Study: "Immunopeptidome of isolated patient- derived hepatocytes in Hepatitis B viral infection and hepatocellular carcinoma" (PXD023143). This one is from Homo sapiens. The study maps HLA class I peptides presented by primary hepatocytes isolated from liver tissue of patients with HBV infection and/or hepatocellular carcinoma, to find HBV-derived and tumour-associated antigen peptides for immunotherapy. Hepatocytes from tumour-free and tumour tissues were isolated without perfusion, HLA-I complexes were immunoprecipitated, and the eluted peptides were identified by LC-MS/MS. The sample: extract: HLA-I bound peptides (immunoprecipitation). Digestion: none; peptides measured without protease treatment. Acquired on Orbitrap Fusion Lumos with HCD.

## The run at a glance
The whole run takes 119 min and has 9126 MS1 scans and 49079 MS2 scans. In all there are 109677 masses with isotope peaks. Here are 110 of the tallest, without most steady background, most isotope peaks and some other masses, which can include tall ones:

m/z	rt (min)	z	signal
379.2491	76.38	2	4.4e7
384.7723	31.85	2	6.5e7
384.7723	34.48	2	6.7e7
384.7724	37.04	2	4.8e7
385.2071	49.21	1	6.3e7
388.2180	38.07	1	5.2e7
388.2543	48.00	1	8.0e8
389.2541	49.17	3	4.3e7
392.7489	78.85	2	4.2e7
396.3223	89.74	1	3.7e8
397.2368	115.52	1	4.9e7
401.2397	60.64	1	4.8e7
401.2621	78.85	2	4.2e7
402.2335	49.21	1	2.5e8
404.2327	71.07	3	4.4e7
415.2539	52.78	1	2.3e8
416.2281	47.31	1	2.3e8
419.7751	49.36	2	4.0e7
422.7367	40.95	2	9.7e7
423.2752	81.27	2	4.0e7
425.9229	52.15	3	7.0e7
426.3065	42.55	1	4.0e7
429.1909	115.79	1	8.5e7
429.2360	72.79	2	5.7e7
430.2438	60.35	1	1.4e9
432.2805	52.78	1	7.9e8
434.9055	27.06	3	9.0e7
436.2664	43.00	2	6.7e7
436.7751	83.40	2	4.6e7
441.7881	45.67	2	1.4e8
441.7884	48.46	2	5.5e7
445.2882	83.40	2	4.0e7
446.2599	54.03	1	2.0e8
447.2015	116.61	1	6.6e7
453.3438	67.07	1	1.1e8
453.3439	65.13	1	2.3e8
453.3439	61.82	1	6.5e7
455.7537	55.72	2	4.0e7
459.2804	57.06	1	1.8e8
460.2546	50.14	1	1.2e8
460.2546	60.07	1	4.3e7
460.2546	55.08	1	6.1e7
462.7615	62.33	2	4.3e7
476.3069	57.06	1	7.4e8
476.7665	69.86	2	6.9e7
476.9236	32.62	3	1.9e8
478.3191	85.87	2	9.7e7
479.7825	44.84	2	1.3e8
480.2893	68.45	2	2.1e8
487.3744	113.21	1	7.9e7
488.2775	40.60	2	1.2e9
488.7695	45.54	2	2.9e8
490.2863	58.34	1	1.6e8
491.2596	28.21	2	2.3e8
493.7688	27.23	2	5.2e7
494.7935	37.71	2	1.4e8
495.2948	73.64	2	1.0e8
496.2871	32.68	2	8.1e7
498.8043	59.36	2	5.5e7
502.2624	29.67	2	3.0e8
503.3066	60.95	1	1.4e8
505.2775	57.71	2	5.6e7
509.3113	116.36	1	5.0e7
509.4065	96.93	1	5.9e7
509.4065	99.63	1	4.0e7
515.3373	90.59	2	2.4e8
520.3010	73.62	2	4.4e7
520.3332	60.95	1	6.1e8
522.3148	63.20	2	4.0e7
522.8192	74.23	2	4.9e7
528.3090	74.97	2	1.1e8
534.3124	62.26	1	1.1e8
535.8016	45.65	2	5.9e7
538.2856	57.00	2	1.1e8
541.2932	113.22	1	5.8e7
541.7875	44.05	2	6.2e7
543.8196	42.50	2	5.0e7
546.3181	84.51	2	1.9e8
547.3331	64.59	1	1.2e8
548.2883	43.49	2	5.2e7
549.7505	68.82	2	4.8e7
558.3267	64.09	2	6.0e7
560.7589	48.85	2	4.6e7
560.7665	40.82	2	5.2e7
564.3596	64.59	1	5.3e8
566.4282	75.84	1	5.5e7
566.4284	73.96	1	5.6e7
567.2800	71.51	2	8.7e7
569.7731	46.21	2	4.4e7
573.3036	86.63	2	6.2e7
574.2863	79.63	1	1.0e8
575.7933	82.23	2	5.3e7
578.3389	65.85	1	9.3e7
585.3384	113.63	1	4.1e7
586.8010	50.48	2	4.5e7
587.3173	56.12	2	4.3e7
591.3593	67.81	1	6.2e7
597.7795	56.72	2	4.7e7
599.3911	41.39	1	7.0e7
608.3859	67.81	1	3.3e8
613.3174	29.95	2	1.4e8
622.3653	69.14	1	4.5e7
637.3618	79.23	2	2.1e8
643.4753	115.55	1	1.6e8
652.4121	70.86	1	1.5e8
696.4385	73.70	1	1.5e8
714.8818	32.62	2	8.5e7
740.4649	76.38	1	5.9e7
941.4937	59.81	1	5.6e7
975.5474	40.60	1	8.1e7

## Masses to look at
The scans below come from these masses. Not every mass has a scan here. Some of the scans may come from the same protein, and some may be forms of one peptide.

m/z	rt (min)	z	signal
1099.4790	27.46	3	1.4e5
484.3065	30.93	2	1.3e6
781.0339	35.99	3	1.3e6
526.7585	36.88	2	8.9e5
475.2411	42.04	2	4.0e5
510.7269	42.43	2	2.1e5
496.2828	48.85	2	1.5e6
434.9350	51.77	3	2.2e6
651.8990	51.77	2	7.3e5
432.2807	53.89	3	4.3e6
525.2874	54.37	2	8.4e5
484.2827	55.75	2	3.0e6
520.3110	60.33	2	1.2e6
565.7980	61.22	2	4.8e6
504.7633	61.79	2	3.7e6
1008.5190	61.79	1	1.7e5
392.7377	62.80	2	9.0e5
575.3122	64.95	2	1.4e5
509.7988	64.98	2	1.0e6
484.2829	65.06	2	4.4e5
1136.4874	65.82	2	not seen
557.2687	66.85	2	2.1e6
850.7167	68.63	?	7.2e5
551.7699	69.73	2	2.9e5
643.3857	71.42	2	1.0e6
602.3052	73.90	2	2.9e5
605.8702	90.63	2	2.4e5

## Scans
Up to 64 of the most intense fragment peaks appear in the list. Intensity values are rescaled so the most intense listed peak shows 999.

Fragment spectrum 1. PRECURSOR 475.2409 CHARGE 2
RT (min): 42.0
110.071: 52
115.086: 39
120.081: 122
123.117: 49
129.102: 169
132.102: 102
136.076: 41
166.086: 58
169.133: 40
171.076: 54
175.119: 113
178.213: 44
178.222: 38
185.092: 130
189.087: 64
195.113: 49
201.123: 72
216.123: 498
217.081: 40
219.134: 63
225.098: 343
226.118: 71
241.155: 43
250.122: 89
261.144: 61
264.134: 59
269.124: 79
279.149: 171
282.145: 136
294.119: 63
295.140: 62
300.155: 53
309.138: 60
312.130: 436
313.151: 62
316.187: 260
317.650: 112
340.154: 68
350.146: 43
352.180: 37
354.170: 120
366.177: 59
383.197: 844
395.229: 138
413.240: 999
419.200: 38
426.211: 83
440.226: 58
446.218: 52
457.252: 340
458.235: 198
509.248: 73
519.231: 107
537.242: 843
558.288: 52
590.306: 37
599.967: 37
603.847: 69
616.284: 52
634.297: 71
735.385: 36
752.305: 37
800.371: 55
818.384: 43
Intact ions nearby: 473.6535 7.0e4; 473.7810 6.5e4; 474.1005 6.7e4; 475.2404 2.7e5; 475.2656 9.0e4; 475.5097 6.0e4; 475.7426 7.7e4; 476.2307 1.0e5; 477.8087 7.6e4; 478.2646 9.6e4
Hits:
* SHSPQPPSL - high
Matched peaks: H immonium at 110.071, y_1 at 132.102, int. SP at 185.092, int. PP at 195.113, y_2-H2O at 201.123, y_2 at 219.134, b_2 at 225.098, int. PQ at 226.118, int. PPS-H2O at 264.134, b_5++ at 269.124, int. PPS at 282.145, b_3-H2O at 294.119, int. SPQ-H2O at 295.140, b_6-NH3++ at 309.138, b_3 at 312.130, int. SPQ at 313.151, y_3 at 316.187, b_6++ at 317.650, b_7++ at 366.177, y_4-H2O at 395.229, y_4 at 413.240, a_5 at 509.248, b_5-H2O at 519.231, b_5 at 537.242, b_6-H2O at 616.284, b_6 at 634.297, b_8-H2O at 800.371, b_8 at 818.384

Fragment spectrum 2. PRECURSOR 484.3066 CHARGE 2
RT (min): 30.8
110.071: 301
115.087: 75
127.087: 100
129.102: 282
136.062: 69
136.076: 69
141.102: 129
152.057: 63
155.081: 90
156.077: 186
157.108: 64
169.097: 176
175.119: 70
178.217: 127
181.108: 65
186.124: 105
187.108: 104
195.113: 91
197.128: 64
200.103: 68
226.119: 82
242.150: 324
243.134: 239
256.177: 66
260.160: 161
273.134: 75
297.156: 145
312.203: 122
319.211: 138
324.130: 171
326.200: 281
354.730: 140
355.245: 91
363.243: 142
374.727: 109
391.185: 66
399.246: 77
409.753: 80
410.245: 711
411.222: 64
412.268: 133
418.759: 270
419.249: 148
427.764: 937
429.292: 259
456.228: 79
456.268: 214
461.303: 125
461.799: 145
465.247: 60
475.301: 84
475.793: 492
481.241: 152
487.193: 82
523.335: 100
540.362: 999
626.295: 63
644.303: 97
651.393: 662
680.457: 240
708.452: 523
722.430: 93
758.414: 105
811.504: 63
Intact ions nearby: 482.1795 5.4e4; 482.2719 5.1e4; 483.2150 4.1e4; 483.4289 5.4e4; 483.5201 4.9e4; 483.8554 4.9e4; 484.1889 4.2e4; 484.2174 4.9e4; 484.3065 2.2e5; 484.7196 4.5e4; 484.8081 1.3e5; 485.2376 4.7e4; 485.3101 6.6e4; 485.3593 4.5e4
Hits:
* RVVGKPAQL - high
Matched peaks: y_2-H2O at 242.150, y_2-NH3 at 243.134, b_2 at 256.177, y_2 at 260.160, int. PAQ at 297.156, b_6++ at 319.211, b_7++ at 354.730, b_3 at 355.245, b_8-H2O++ at 409.753, b_8-NH3++ at 410.245, y_4-NH3 at 411.222, b_4 at 412.268, b_8++ at 418.759, prec-H2O++ at 475.301, prec-NH3++ at 475.793, b_5-NH3 at 523.335, b_5 at 540.362, a_7 at 680.457, b_7 at 708.452, y_8 at 811.504

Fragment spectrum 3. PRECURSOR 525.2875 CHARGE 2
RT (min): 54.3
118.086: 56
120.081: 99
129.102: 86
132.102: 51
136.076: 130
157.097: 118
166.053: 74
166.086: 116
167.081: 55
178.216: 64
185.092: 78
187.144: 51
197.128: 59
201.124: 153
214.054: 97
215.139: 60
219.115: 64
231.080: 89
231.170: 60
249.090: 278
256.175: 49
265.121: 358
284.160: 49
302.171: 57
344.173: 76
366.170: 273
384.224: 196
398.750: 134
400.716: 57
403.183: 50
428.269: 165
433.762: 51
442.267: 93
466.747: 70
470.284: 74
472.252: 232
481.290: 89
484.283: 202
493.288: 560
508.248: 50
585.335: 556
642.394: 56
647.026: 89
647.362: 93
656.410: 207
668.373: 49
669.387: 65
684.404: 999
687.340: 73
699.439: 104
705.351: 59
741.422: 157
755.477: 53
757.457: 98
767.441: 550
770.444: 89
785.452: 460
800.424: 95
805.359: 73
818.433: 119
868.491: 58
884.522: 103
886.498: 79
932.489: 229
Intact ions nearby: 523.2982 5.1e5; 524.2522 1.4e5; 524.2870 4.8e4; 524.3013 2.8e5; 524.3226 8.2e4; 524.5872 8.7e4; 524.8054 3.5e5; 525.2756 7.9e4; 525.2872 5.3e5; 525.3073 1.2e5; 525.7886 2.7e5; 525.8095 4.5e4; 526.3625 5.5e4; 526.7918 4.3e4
Hits:
* TRVDLVTM[Oxidation]V - high
Matched peaks: y_1 at 118.086, y_2-CH4SO at 201.124, int. TM[Oxidation]-H2O at 231.080, int. TM[Oxidation] at 249.090, int. RV at 256.175, y_2 at 265.121, y_3-CH4SO at 302.171, y_3 at 366.170, b_7-H2O++ at 384.224, b_8++ at 466.747, b_4 at 472.252, prec-CH4SO++ at 493.288, b_5 at 585.335, a_6 at 656.410, b_6 at 684.404, a_7 at 757.457, b_7-H2O at 767.441, b_7 at 785.452, b_8-CH4SO at 868.491, y_8-CH4SO at 884.522, b_8 at 932.489

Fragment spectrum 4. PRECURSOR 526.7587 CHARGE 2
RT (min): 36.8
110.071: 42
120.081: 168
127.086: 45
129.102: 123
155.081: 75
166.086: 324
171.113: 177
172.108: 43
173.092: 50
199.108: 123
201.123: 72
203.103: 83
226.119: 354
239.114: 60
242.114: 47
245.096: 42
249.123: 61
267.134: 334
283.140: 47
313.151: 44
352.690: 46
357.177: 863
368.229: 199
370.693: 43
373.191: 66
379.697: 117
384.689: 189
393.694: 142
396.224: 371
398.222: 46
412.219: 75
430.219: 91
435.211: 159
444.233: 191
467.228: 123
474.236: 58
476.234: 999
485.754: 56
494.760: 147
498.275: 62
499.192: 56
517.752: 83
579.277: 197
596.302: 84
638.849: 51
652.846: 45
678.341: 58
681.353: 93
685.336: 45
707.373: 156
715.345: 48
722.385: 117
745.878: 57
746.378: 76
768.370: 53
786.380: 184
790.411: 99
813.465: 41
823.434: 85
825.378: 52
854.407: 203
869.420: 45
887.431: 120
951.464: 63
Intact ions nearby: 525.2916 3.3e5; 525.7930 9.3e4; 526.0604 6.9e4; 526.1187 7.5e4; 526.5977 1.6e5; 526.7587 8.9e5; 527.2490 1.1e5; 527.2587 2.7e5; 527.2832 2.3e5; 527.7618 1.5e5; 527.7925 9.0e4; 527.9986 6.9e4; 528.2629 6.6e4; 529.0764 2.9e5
Hits:
* TPM[Oxidation]KPGSATF - high
Matched peaks: F immonium at 120.081, int. PG-CO at 127.086, int. PG at 155.081, y_1 at 166.086, a_2 at 171.113, int. AT at 173.092, b_2 at 199.108, int. PGS at 242.114, int. PM[Oxidation] at 245.096, y_2-H2O at 249.123, y_2 at 267.134, int. PGSA at 313.151, int. PM[Oxidation]K at 373.191, b_8-H2O++ at 384.689, b_8++ at 393.694, b_9-H2O++ at 435.211, y_9-CH4SO++ at 444.233, y_9-H2O++ at 467.228, b_4 at 474.236, y_9++ at 476.234, prec-CH4SO++ at 494.760, prec-H2O++ at 517.752, y_6 at 579.277, y_7 at 707.373, b_7 at 715.345, b_8-CH4SO at 722.385, b_8-H2O at 768.370, b_8 at 786.380, y_8-CH4SO at 790.411, b_9-CH4SO at 823.434, y_8 at 854.407, b_9-H2O at 869.420, b_9 at 887.431, y_9 at 951.464

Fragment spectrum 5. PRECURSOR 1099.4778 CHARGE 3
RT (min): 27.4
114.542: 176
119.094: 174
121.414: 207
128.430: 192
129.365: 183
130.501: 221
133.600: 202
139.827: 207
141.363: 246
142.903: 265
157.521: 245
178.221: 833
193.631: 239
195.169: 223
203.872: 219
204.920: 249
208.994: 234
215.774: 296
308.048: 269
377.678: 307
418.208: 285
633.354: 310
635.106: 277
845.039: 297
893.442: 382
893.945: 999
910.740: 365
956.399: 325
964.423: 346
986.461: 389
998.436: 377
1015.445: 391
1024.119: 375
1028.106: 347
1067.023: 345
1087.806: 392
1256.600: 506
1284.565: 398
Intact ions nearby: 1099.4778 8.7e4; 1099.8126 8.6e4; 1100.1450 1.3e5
Hits: unidentified

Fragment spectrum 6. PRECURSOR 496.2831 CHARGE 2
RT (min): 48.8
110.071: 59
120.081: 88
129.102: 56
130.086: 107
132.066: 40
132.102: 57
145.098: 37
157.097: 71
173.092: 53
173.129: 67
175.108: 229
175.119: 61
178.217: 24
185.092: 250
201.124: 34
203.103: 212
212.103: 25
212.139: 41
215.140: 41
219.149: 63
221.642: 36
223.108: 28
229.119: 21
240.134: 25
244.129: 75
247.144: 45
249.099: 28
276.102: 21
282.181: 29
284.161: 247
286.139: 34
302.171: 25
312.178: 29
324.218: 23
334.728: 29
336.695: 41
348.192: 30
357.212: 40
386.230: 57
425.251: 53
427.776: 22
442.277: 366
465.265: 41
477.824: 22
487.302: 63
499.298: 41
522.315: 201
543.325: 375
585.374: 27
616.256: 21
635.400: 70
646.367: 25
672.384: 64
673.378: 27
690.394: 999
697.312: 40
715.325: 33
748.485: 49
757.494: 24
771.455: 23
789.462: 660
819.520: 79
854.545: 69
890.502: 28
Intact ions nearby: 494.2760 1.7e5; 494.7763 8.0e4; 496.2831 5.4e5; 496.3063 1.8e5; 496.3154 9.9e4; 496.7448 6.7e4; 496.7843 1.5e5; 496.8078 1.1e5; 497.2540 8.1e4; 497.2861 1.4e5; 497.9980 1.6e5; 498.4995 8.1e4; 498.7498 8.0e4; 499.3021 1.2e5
Hits:
* TTVFTPVAR - high
Matched peaks: F immonium at 120.081, int. TV-CO at 173.129, a_2 at 175.108, y_1 at 175.119, b_2-H2O at 185.092, int. TV at 201.124, b_2 at 203.103, int. VF-CO at 219.149, y_4++ at 221.642, int. VF at 247.144, b_3-H2O at 284.161, b_3 at 302.171, y_6-H2O++ at 336.695, int. TVF at 348.192, y_7-H2O++ at 386.230, y_4-NH3 at 425.251, y_4 at 442.277, y_5 at 543.325, y_6-H2O at 672.384, y_6 at 690.394, y_7-H2O at 771.455, y_7 at 789.462, y_8 at 890.502

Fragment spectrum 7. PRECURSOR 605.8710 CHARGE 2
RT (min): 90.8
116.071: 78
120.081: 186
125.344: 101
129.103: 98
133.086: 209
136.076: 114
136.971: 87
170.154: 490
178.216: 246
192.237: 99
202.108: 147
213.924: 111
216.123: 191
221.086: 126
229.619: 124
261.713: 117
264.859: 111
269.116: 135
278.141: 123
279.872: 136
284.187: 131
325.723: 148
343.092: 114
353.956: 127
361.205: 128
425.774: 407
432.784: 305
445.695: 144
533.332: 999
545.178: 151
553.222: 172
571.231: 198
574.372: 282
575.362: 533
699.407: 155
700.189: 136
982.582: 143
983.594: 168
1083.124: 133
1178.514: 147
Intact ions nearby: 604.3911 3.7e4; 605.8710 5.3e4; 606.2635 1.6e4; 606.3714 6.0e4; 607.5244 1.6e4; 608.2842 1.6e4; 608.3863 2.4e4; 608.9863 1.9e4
Hits: not identified

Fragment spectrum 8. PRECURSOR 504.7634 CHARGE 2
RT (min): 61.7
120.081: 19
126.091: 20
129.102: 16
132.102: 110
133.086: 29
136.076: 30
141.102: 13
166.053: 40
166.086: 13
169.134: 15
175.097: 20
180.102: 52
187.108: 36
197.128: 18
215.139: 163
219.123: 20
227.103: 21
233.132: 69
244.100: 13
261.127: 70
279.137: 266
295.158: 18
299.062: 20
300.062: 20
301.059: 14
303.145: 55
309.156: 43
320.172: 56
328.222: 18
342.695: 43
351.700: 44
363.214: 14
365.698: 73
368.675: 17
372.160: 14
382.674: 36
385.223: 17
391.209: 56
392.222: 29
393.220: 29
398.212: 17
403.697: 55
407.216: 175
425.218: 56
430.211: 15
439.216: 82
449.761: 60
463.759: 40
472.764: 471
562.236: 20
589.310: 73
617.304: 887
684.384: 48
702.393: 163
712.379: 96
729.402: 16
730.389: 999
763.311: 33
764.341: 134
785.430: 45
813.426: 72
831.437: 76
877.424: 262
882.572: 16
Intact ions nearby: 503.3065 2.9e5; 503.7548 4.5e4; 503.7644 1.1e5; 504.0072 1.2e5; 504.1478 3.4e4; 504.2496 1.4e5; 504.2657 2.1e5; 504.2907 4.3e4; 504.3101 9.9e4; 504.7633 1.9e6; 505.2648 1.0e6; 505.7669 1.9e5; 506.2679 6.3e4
Hits:
* YRAPEIM[Oxidation]L - fairly high
* YRAPELM[Oxidation]L - very low
Matched peaks for the leading candidate: y_1 at 132.102, Y immonium at 136.076, y_2-CH4SO at 215.139, int. PE at 227.103, y_2-H2O at 261.127, y_2 at 279.137, b_2-NH3 at 303.145, b_5++ at 309.156, b_2 at 320.172, y_3-CH4SO at 328.222, a_3 at 363.214, b_6++ at 365.698, b_3 at 391.209, y_3 at 392.222, b_7-H2O++ at 430.211, b_7++ at 439.216, prec-CH4SO++ at 472.764, a_5 at 589.310, b_5 at 617.304, a_6 at 702.393, b_6-H2O at 712.379, b_6 at 730.389, b_7-CH4SO at 813.426, b_7 at 877.424

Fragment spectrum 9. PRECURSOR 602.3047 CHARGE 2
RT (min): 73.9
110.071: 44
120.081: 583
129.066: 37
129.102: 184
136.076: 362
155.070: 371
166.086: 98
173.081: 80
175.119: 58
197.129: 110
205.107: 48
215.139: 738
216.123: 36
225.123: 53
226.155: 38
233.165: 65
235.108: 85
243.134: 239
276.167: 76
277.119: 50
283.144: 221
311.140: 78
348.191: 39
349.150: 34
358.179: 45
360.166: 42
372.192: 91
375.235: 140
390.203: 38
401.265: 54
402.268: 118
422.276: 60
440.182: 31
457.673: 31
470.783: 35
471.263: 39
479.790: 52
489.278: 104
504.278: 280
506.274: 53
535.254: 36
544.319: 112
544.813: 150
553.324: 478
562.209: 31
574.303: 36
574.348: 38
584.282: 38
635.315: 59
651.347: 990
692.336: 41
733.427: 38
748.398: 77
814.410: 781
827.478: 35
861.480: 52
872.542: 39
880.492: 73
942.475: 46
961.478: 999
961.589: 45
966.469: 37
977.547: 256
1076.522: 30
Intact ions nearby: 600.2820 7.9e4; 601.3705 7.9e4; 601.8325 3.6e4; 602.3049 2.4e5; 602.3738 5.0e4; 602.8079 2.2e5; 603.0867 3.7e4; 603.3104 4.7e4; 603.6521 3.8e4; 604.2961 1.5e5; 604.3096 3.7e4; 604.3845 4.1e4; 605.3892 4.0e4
Hits:
* EIFYFEVTR - high
Matched peaks: F immonium at 120.081, Y immonium at 136.076, y_1 at 175.119, a_2 at 215.139, b_2-H2O at 225.123, b_2 at 243.134, y_2 at 276.167, int. FE at 277.119, int. FY-CO at 283.144, int. FY at 311.140, b_3-H2O at 372.192, y_3 at 375.235, b_3 at 390.203, int. YFE at 440.182, y_4 at 504.278, b_4-H2O at 535.254, y_5 at 651.347, y_6 at 814.410, y_7 at 961.478

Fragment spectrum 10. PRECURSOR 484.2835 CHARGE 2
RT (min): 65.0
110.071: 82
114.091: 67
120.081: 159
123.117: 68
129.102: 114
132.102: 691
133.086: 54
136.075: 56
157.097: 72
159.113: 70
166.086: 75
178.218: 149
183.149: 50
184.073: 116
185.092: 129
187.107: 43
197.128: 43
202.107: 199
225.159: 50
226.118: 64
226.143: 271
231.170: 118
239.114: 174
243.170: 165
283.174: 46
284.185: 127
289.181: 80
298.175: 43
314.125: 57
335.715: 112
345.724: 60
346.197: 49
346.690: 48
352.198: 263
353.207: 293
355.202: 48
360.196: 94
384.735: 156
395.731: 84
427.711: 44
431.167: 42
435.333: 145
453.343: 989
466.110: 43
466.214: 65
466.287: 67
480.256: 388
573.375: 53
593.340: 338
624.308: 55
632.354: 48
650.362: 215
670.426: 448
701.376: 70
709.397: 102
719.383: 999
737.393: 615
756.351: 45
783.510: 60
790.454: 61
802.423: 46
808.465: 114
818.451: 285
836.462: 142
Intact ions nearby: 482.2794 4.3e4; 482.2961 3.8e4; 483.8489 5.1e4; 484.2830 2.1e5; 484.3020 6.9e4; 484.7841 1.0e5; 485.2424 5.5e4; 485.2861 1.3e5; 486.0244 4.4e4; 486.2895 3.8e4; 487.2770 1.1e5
Hits:
* THLQLGSVL - high
Matched peaks: H immonium at 110.071, y_1-H2O at 114.091, y_1 at 132.102, int. SV-CO at 159.113, int. SV at 187.107, y_2 at 231.170, b_2 at 239.114, b_3 at 352.198, b_7-H2O++ at 360.196, b_4 at 480.256, b_5 at 593.340, b_6-H2O at 632.354, b_6 at 650.362, a_7 at 709.397, b_7-H2O at 719.383, b_7 at 737.393, a_8 at 808.465, b_8-H2O at 818.451, b_8 at 836.462

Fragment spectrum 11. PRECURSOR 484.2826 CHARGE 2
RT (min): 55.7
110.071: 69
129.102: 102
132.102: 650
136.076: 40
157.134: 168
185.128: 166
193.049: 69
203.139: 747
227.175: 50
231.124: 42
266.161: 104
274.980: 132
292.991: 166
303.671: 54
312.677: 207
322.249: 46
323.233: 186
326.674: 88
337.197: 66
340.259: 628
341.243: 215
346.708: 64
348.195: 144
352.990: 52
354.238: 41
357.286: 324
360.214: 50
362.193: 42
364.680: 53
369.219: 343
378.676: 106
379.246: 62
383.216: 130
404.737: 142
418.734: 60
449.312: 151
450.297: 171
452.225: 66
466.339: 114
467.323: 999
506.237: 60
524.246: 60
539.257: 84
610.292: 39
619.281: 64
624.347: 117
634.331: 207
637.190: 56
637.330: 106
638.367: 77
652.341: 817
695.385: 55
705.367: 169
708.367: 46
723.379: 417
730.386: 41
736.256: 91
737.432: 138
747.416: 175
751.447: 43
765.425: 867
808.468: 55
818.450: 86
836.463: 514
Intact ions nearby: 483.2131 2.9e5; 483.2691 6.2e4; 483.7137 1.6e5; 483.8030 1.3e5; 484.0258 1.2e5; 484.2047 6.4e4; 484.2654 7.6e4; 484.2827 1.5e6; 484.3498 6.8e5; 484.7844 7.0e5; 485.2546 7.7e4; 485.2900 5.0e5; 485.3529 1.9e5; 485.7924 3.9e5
Hits:
* KHADSILAL - fairly high
Matched peaks: H immonium at 110.071, y_1 at 132.102, y_2-H2O at 185.128, y_2 at 203.139, int. IL at 227.175, b_2 at 266.161, b_6++ at 326.674, b_3 at 337.197, b_7++ at 383.216, b_8++ at 418.734, b_4 at 452.225, b_5 at 539.257, a_6 at 624.347, b_6-H2O at 634.331, b_6 at 652.341, a_7 at 737.432, b_7-H2O at 747.416, b_7 at 765.425, a_8 at 808.468, b_8-H2O at 818.450, b_8 at 836.463

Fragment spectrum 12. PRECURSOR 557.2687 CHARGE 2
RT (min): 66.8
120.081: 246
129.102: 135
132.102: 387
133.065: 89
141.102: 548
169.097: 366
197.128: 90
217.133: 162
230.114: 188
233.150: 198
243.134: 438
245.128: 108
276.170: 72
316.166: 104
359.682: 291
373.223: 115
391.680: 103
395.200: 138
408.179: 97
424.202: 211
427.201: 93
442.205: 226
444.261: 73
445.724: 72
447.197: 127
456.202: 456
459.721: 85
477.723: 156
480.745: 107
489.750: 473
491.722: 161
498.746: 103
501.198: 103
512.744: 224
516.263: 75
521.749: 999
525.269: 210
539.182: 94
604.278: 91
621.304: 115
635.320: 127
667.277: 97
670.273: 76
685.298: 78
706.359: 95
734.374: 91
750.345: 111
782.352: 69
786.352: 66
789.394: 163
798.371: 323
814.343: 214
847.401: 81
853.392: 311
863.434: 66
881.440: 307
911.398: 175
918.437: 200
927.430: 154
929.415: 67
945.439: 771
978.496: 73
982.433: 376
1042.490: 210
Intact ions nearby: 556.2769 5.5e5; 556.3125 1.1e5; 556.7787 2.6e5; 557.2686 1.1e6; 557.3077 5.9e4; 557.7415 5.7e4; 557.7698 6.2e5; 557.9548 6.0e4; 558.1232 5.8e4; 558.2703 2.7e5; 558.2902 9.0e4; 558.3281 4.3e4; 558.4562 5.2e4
Hits:
* APFKFDM[Oxidation]EL - high
Matched peaks: F immonium at 120.081, y_1 at 132.102, a_2 at 141.102, b_2 at 169.097, int. PF-CO at 217.133, y_2-H2O at 243.134, int. PF at 245.128, int. FK at 276.170, b_3 at 316.166, int. PFK at 373.223, y_3 at 408.179, b_7++ at 427.201, b_4 at 444.261, y_8-CH4SO++ at 489.750, b_8++ at 491.722, y_8-H2O++ at 512.744, y_8++ at 521.749, prec-CH4SO++ at 525.269, int. FDM[Oxidation]E at 539.182, int. PFKFD at 635.320, y_5 at 670.273, b_6 at 706.359, y_6-CH4SO at 734.374, int. PFKFDM[Oxidation] at 782.352, b_7-CH4SO at 789.394, y_6 at 798.371, b_7 at 853.392, y_7-CH4SO at 881.440, b_8-CH4SO at 918.437, y_7-H2O at 927.430, y_7 at 945.439, y_8-CH4SO at 978.496, b_8 at 982.433, y_8 at 1042.490

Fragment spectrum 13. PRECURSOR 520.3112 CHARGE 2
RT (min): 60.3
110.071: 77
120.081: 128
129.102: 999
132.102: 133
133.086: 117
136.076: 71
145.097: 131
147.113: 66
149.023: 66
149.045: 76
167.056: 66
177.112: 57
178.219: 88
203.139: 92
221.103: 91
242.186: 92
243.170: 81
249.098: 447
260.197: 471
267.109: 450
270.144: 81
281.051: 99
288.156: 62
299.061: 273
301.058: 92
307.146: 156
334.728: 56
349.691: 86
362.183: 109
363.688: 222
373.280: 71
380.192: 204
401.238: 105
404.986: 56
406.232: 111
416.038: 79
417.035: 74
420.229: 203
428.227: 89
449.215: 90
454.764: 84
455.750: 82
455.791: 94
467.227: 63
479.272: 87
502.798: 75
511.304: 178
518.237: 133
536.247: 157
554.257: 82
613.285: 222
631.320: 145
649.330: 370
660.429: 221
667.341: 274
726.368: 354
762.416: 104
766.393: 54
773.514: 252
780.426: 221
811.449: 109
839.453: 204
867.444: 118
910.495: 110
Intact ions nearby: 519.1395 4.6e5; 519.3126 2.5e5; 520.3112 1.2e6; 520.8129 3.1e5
Hits:
* EHISSLIKL - high
Matched peaks: H immonium at 110.071, y_1 at 132.102, y_2-H2O at 242.186, y_2-NH3 at 243.170, b_2-H2O at 249.098, y_2 at 260.197, b_2 at 267.109, int. ISS-H2O at 270.144, int. ISS at 288.156, b_3-H2O at 362.183, y_3 at 373.280, b_3 at 380.192, int. ISSL at 401.238, b_4-H2O at 449.215, b_8++ at 454.764, y_8++ at 455.791, b_4 at 467.227, prec-H2O++ at 511.304, b_5-H2O at 536.247, b_5 at 554.257, b_6-H2O at 649.330, y_6 at 660.429, b_6 at 667.341, b_7-H2O at 762.416, y_7 at 773.514, b_7 at 780.426

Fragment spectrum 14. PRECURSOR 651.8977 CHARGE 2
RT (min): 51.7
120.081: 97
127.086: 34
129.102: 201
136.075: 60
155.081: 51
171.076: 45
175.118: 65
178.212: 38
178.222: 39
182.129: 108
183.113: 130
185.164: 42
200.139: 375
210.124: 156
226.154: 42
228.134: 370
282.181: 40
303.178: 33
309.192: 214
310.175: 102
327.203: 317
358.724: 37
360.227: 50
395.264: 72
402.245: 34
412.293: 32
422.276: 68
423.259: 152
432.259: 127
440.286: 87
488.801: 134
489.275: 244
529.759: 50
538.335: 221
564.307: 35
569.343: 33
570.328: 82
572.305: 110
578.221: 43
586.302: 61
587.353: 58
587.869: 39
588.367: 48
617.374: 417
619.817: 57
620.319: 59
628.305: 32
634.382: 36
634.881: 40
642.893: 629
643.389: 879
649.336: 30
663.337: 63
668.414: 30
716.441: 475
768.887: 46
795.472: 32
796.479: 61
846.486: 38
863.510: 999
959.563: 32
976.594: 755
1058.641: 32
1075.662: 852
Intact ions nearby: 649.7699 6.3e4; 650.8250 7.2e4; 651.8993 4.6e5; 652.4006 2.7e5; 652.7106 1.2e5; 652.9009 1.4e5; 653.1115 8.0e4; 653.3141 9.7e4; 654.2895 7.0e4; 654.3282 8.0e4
Hits:
* QVVIFVKSVQR - high
Matched peaks: F immonium at 120.081, y_1 at 175.118, a_2 at 200.139, b_2-H2O at 210.124, b_2 at 228.134, y_2 at 303.178, y_5++ at 309.192, b_3-NH3 at 310.175, b_3 at 327.203, y_6++ at 358.724, int. VIF at 360.227, y_3 at 402.245, a_4 at 412.293, b_4-H2O at 422.276, b_4-NH3 at 423.259, y_7++ at 432.259, b_4 at 440.286, y_8++ at 488.801, y_4 at 489.275, y_9++ at 538.335, b_5-H2O at 569.343, b_5-NH3 at 570.328, b_5 at 587.353, y_10++ at 587.869, y_10++ isotope at 588.367, y_5 at 617.374, prec-H2O++ at 642.893, prec-NH3++ at 643.389, b_6-H2O at 668.414, y_6 at 716.441, y_7-NH3 at 846.486, y_7 at 863.510, y_8-NH3 at 959.563, y_8 at 976.594, y_9-NH3 at 1058.641, y_9 at 1075.662

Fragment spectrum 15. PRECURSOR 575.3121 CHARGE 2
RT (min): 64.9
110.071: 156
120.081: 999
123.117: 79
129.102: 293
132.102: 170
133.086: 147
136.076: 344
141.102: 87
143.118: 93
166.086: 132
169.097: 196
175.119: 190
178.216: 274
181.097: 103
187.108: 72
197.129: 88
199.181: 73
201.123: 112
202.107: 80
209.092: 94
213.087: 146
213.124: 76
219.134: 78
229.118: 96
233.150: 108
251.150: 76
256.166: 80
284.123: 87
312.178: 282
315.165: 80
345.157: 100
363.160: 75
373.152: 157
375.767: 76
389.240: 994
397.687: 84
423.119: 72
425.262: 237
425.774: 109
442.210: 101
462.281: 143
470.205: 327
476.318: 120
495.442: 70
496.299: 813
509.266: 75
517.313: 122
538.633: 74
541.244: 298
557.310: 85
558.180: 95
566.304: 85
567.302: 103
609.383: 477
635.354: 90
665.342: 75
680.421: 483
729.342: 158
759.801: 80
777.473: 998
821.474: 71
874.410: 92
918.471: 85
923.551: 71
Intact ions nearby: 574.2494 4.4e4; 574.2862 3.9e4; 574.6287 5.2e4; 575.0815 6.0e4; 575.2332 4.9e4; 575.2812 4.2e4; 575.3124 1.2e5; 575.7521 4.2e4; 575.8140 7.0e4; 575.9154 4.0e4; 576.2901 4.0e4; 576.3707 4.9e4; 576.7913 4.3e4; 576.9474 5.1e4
Hits:
* [Gln->pyro-Glu]-QNFPAIAIHR - high
Matched peaks: H immonium at 110.071, F immonium at 120.081, int. PA-CO at 141.102, int. PA at 169.097, y_1 at 175.119, int. IH at 251.150, int. AIA at 256.166, y_2 at 312.178, a_3 at 345.157, b_3 at 373.152, y_7++ at 389.240, y_3 at 425.262, a_4 at 442.210, b_4 at 470.205, y_4 at 496.299, b_5 at 541.244, prec-H2O++ at 566.304, y_5 at 609.383, y_6 at 680.421, y_7 at 777.473

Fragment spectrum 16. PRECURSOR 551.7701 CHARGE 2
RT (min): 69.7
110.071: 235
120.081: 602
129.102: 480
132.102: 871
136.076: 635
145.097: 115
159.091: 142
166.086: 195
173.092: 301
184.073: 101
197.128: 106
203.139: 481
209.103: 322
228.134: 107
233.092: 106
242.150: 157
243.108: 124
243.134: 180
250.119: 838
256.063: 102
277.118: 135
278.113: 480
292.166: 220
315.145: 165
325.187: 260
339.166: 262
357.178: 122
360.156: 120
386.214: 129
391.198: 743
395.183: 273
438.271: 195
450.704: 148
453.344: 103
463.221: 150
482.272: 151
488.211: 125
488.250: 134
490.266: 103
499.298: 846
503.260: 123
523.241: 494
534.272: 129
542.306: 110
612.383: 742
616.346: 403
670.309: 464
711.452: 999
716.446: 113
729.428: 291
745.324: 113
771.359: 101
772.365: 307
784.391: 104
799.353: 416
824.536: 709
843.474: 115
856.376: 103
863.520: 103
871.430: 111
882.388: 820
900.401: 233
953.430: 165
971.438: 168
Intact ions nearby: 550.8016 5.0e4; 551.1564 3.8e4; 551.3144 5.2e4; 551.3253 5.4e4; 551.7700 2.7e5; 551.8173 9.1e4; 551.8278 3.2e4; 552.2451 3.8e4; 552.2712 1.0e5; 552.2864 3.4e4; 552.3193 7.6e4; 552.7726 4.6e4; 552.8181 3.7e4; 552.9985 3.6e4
Hits:
* AHWQFETAL - high
Matched peaks: H immonium at 110.071, F immonium at 120.081, y_1 at 132.102, W immonium at 159.091, y_2 at 203.139, b_2 at 209.103, b_3 at 395.183, b_7++ at 450.704, b_4 at 523.241, b_5 at 670.309, a_6 at 771.359, b_6 at 799.353, b_7-H2O at 882.388, b_7 at 900.401, b_8-H2O at 953.430, b_8 at 971.438

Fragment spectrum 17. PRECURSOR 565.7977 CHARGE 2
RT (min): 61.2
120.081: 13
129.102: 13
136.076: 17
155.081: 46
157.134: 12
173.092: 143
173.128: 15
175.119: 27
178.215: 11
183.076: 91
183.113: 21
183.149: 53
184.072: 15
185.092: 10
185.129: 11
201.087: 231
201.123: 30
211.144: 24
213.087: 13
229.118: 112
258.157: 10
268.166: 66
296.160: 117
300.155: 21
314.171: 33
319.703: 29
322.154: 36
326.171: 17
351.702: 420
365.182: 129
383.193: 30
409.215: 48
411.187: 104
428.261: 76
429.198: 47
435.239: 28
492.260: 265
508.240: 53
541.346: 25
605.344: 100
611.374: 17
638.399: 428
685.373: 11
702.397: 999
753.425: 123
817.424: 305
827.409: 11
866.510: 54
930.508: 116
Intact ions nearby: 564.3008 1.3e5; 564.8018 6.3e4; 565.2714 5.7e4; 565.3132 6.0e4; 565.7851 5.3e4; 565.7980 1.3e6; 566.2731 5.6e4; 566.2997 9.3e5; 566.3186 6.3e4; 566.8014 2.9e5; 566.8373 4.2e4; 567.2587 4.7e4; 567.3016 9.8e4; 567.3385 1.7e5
Hits:
* EALDPLGIM[Oxidation]R - high
Matched peaks: int. AL-CO at 157.134, a_2 at 173.092, y_1 at 175.119, b_2-H2O at 183.076, int. PL-CO at 183.149, int. DP-CO at 185.092, int. AL at 185.129, b_2 at 201.087, int. LD-CO at 201.123, int. PL at 211.144, int. DP at 213.087, int. LD at 229.118, y_2-CH4SO at 258.157, int. PLG at 268.166, b_3-H2O at 296.160, int. ALD at 300.155, b_3 at 314.171, y_6-CH4SO++ at 319.703, y_2 at 322.154, int. LDP at 326.171, y_6++ at 351.702, int. DPLG at 383.193, y_7++ at 409.215, b_4-H2O at 411.187, y_4-CH4SO at 428.261, b_4 at 429.198, y_3 at 435.239, y_4 at 492.260, b_5-H2O at 508.240, y_5-CH4SO at 541.346, y_5 at 605.344, y_6-CH4SO at 638.399, y_6-NH3 at 685.373, y_6 at 702.397, y_7-CH4SO at 753.425, y_7 at 817.424, y_8-CH4SO at 866.510, y_8 at 930.508

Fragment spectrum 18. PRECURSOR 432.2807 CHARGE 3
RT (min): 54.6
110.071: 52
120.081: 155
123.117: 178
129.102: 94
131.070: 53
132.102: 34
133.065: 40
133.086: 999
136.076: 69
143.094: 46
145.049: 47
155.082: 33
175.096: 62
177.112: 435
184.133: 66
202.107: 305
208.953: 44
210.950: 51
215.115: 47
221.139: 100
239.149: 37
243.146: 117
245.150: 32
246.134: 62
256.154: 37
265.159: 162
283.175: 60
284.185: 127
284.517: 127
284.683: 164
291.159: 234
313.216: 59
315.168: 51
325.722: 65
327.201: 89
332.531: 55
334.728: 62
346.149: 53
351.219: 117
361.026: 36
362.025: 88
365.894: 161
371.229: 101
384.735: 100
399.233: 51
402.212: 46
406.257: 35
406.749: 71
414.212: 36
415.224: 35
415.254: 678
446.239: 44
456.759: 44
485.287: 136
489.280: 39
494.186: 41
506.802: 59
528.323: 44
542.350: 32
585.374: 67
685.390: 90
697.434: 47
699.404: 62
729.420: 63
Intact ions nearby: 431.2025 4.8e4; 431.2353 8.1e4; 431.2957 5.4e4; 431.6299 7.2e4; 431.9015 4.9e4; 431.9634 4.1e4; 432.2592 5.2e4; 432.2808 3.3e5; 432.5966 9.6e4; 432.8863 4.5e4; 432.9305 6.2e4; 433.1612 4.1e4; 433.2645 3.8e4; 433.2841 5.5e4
Hits: no reliable match

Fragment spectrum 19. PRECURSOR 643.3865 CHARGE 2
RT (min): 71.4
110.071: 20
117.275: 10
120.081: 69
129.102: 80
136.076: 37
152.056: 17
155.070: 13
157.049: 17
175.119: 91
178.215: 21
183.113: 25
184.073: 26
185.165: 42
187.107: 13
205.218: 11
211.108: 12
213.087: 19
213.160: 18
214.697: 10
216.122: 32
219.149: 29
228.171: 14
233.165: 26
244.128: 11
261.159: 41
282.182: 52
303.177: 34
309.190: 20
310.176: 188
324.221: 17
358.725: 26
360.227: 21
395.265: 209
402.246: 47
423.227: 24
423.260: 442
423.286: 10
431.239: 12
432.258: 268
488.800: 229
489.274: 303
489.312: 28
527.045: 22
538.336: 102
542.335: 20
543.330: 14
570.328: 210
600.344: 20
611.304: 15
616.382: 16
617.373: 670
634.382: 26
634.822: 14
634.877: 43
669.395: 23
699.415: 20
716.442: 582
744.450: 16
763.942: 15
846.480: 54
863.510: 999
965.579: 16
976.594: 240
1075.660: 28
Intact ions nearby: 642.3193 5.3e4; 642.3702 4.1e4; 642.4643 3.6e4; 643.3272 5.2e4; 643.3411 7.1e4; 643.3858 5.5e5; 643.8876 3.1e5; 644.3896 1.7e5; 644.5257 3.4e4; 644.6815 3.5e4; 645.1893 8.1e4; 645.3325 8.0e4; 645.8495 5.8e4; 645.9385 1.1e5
Relative to scan 14, the neutral mass is about 17.02 Da lighter. The peaks in common include scan 14's y_6, y_6++, y_7, y_7++, y_8, y_8++, y_9 and y_9++. Shifted by that mass: that scan's b_2 to 211.108, b_3 to 310.176, b_4 to 423.260, b_5 to 570.328.
Hits:
* [Gln->pyro-Glu]-QVVIFVKSVQR - high
Matched peaks: F immonium at 120.081, y_1 at 175.119, a_2 at 183.113, int. VI-CO at 185.165, int. SV at 187.107, b_2 at 211.108, int. VI at 213.160, int. VK at 228.171, int. IF-CO at 233.165, int. IF at 261.159, a_3 at 282.182, y_2 at 303.177, y_5++ at 309.190, b_3 at 310.176, y_6++ at 358.725, int. VIF at 360.227, a_4 at 395.265, y_3 at 402.246, b_4 at 423.260, y_7++ at 432.258, y_8++ at 488.800, y_4 at 489.274, y_9++ at 538.336, a_5 at 542.335, b_5 at 570.328, y_5-NH3 at 600.344, y_5 at 617.373, prec-H2O++ at 634.382, prec-NH3++ at 634.877, b_6 at 669.395, y_6-NH3 at 699.415, y_6 at 716.442, y_7-NH3 at 846.480, y_7 at 863.510, b_9-H2O at 965.579, y_8 at 976.594, y_9 at 1075.660

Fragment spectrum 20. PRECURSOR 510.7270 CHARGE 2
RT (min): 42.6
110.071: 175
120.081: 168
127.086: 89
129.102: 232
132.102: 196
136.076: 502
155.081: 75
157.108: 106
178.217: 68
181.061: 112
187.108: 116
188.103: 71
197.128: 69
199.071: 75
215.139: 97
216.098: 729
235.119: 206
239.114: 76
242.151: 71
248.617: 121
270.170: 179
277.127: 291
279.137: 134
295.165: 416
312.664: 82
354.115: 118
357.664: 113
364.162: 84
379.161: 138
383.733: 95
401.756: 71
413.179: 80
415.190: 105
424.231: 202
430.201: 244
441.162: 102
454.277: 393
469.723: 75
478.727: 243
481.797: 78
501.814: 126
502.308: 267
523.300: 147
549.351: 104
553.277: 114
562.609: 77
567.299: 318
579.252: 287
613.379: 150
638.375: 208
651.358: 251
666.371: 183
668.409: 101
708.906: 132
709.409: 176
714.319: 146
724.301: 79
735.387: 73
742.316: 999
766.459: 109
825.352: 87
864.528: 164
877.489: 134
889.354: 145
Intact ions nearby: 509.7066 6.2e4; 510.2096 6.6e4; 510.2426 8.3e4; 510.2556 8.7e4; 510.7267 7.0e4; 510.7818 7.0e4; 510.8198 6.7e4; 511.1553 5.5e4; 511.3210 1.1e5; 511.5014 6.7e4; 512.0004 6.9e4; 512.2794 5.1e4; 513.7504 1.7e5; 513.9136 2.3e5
Hits:
* PHETGGYM[Oxidation]L - high
Matched peaks: H immonium at 110.071, y_1 at 132.102, Y immonium at 136.076, y_2-CH4SO at 215.139, int. TGG at 216.098, b_2 at 235.119, y_2 at 279.137, b_3 at 364.162, int. TGGY at 379.161, prec-CH4SO++ at 478.727, b_6 at 579.252, a_7 at 714.319, b_7-H2O at 724.301, b_7 at 742.316, b_8-CH4SO at 825.352, b_8 at 889.354

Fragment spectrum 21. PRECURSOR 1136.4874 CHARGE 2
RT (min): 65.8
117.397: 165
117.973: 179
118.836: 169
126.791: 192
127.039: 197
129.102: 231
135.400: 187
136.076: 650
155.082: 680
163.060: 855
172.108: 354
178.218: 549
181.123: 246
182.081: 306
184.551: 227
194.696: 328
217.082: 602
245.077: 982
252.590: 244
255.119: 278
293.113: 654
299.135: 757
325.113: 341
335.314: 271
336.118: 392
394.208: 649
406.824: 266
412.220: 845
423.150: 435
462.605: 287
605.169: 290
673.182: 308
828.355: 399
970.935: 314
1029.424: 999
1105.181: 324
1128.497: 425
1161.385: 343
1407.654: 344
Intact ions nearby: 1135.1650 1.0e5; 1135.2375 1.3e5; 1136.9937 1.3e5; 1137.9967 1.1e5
Hits: unassigned

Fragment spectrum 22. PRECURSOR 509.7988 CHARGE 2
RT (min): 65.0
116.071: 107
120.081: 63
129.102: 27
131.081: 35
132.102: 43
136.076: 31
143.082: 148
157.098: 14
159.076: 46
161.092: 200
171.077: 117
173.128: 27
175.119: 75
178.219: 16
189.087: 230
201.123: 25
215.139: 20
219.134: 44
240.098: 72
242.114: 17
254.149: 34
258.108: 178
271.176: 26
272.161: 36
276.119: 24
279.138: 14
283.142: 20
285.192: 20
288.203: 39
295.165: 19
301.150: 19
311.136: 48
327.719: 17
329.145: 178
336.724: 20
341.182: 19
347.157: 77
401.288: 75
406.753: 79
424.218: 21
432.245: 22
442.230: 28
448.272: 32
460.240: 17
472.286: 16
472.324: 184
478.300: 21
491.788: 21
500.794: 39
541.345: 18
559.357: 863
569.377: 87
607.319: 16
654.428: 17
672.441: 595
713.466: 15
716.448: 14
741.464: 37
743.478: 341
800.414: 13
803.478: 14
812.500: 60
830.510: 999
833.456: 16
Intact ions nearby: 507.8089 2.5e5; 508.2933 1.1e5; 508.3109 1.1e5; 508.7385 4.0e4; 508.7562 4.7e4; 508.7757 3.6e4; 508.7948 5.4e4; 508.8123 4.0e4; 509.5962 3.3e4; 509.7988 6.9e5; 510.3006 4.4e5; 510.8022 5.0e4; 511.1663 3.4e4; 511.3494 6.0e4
Hits:
* STSALSAILR - high
Matched peaks: int. SA-CO at 131.081, int. SA at 159.076, a_2 at 161.092, b_2-H2O at 171.077, int. LS-CO at 173.128, y_1 at 175.119, b_2 at 189.087, int. LS at 201.123, int. SAL-H2O at 254.149, b_3-H2O at 258.108, y_2-NH3 at 271.176, int. SAL at 272.161, b_3 at 276.119, y_2 at 288.203, y_6-H2O++ at 327.719, b_4-H2O at 329.145, y_6++ at 336.724, b_4 at 347.157, y_3 at 401.288, y_8-H2O++ at 406.753, a_5 at 432.245, b_5-H2O at 442.230, b_5 at 460.240, y_4 at 472.324, prec-H2O++ at 500.794, y_5-H2O at 541.345, y_5 at 559.357, y_6-H2O at 654.428, y_6 at 672.441, y_7 at 743.478, y_8-H2O at 812.500, y_8 at 830.510

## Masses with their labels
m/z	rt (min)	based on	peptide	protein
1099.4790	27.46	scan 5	unknown	-
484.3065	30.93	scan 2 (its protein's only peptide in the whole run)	RVVGKPAQL	TNKS1BP1 (rests on one peptide)
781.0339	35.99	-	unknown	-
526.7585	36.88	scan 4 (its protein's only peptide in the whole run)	TPM[Oxidation]KPGSATF	ACSS2 (rests on one peptide)
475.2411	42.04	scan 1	SHSPQPPSL	KIAA1217
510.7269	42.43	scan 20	PHETGGYM[Oxidation]L	FN1
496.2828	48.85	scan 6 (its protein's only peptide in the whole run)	TTVFTPVAR	ECM2 (rests on one peptide)
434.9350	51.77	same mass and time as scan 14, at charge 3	QVVIFVKSVQR	DDX39B
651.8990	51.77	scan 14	QVVIFVKSVQR	DDX39B
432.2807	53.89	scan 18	probably an ethoxylated polymer, in a series with steps of C2H4O	-
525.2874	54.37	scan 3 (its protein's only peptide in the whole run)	TRVDLVTM[Oxidation]V	NADSYN1 (rests on one peptide)
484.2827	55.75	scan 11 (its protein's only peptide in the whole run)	KHADSILAL	ABHD16A (rests on one peptide)
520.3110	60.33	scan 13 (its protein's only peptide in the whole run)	EHISSLIKL	PSMD11 (rests on one peptide)
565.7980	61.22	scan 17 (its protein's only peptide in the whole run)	EALDPLGIM[Oxidation]R	HS1BP3 (rests on one peptide)
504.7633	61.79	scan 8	YRAPEIM[Oxidation]L	MAPK1 (or a close relative)
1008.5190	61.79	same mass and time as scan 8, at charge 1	YRAPEIM[Oxidation]L	MAPK1 (or a close relative)
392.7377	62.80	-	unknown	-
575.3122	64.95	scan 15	[Gln->pyro-Glu]-QNFPAIAIHR	DDX39B (or a close relative)
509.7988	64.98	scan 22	STSALSAILR	HUWE1
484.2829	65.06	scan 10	THLQLGSVL	MAU2
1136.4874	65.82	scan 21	unknown	-
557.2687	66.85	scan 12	APFKFDM[Oxidation]EL	MAPK1
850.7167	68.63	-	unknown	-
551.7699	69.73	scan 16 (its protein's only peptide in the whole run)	AHWQFETAL	UBALD1 (or a close relative) (rests on one peptide)
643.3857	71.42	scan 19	[Gln->pyro-Glu]-QVVIFVKSVQR	DDX39B
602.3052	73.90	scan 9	EIFYFEVTR	RASA2
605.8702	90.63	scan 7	unknown	-

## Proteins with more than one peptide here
- Scans 8 and 12: 2 peptides of Mitogen-activated protein kinase 1 (MAPK1, P28482). These scans cover residues 193-200 and 327-335 of its 360 residues. 1 of the peptides could also come from a close relative.
- Scans 14, 15 and 19: 2 peptides of Spliceosome RNA helicase DDX39B (DDX39B, Q13838). These scans cover residues 289-299 and 310-319 of its 428 residues. 1 of the peptides could also come from a close relative.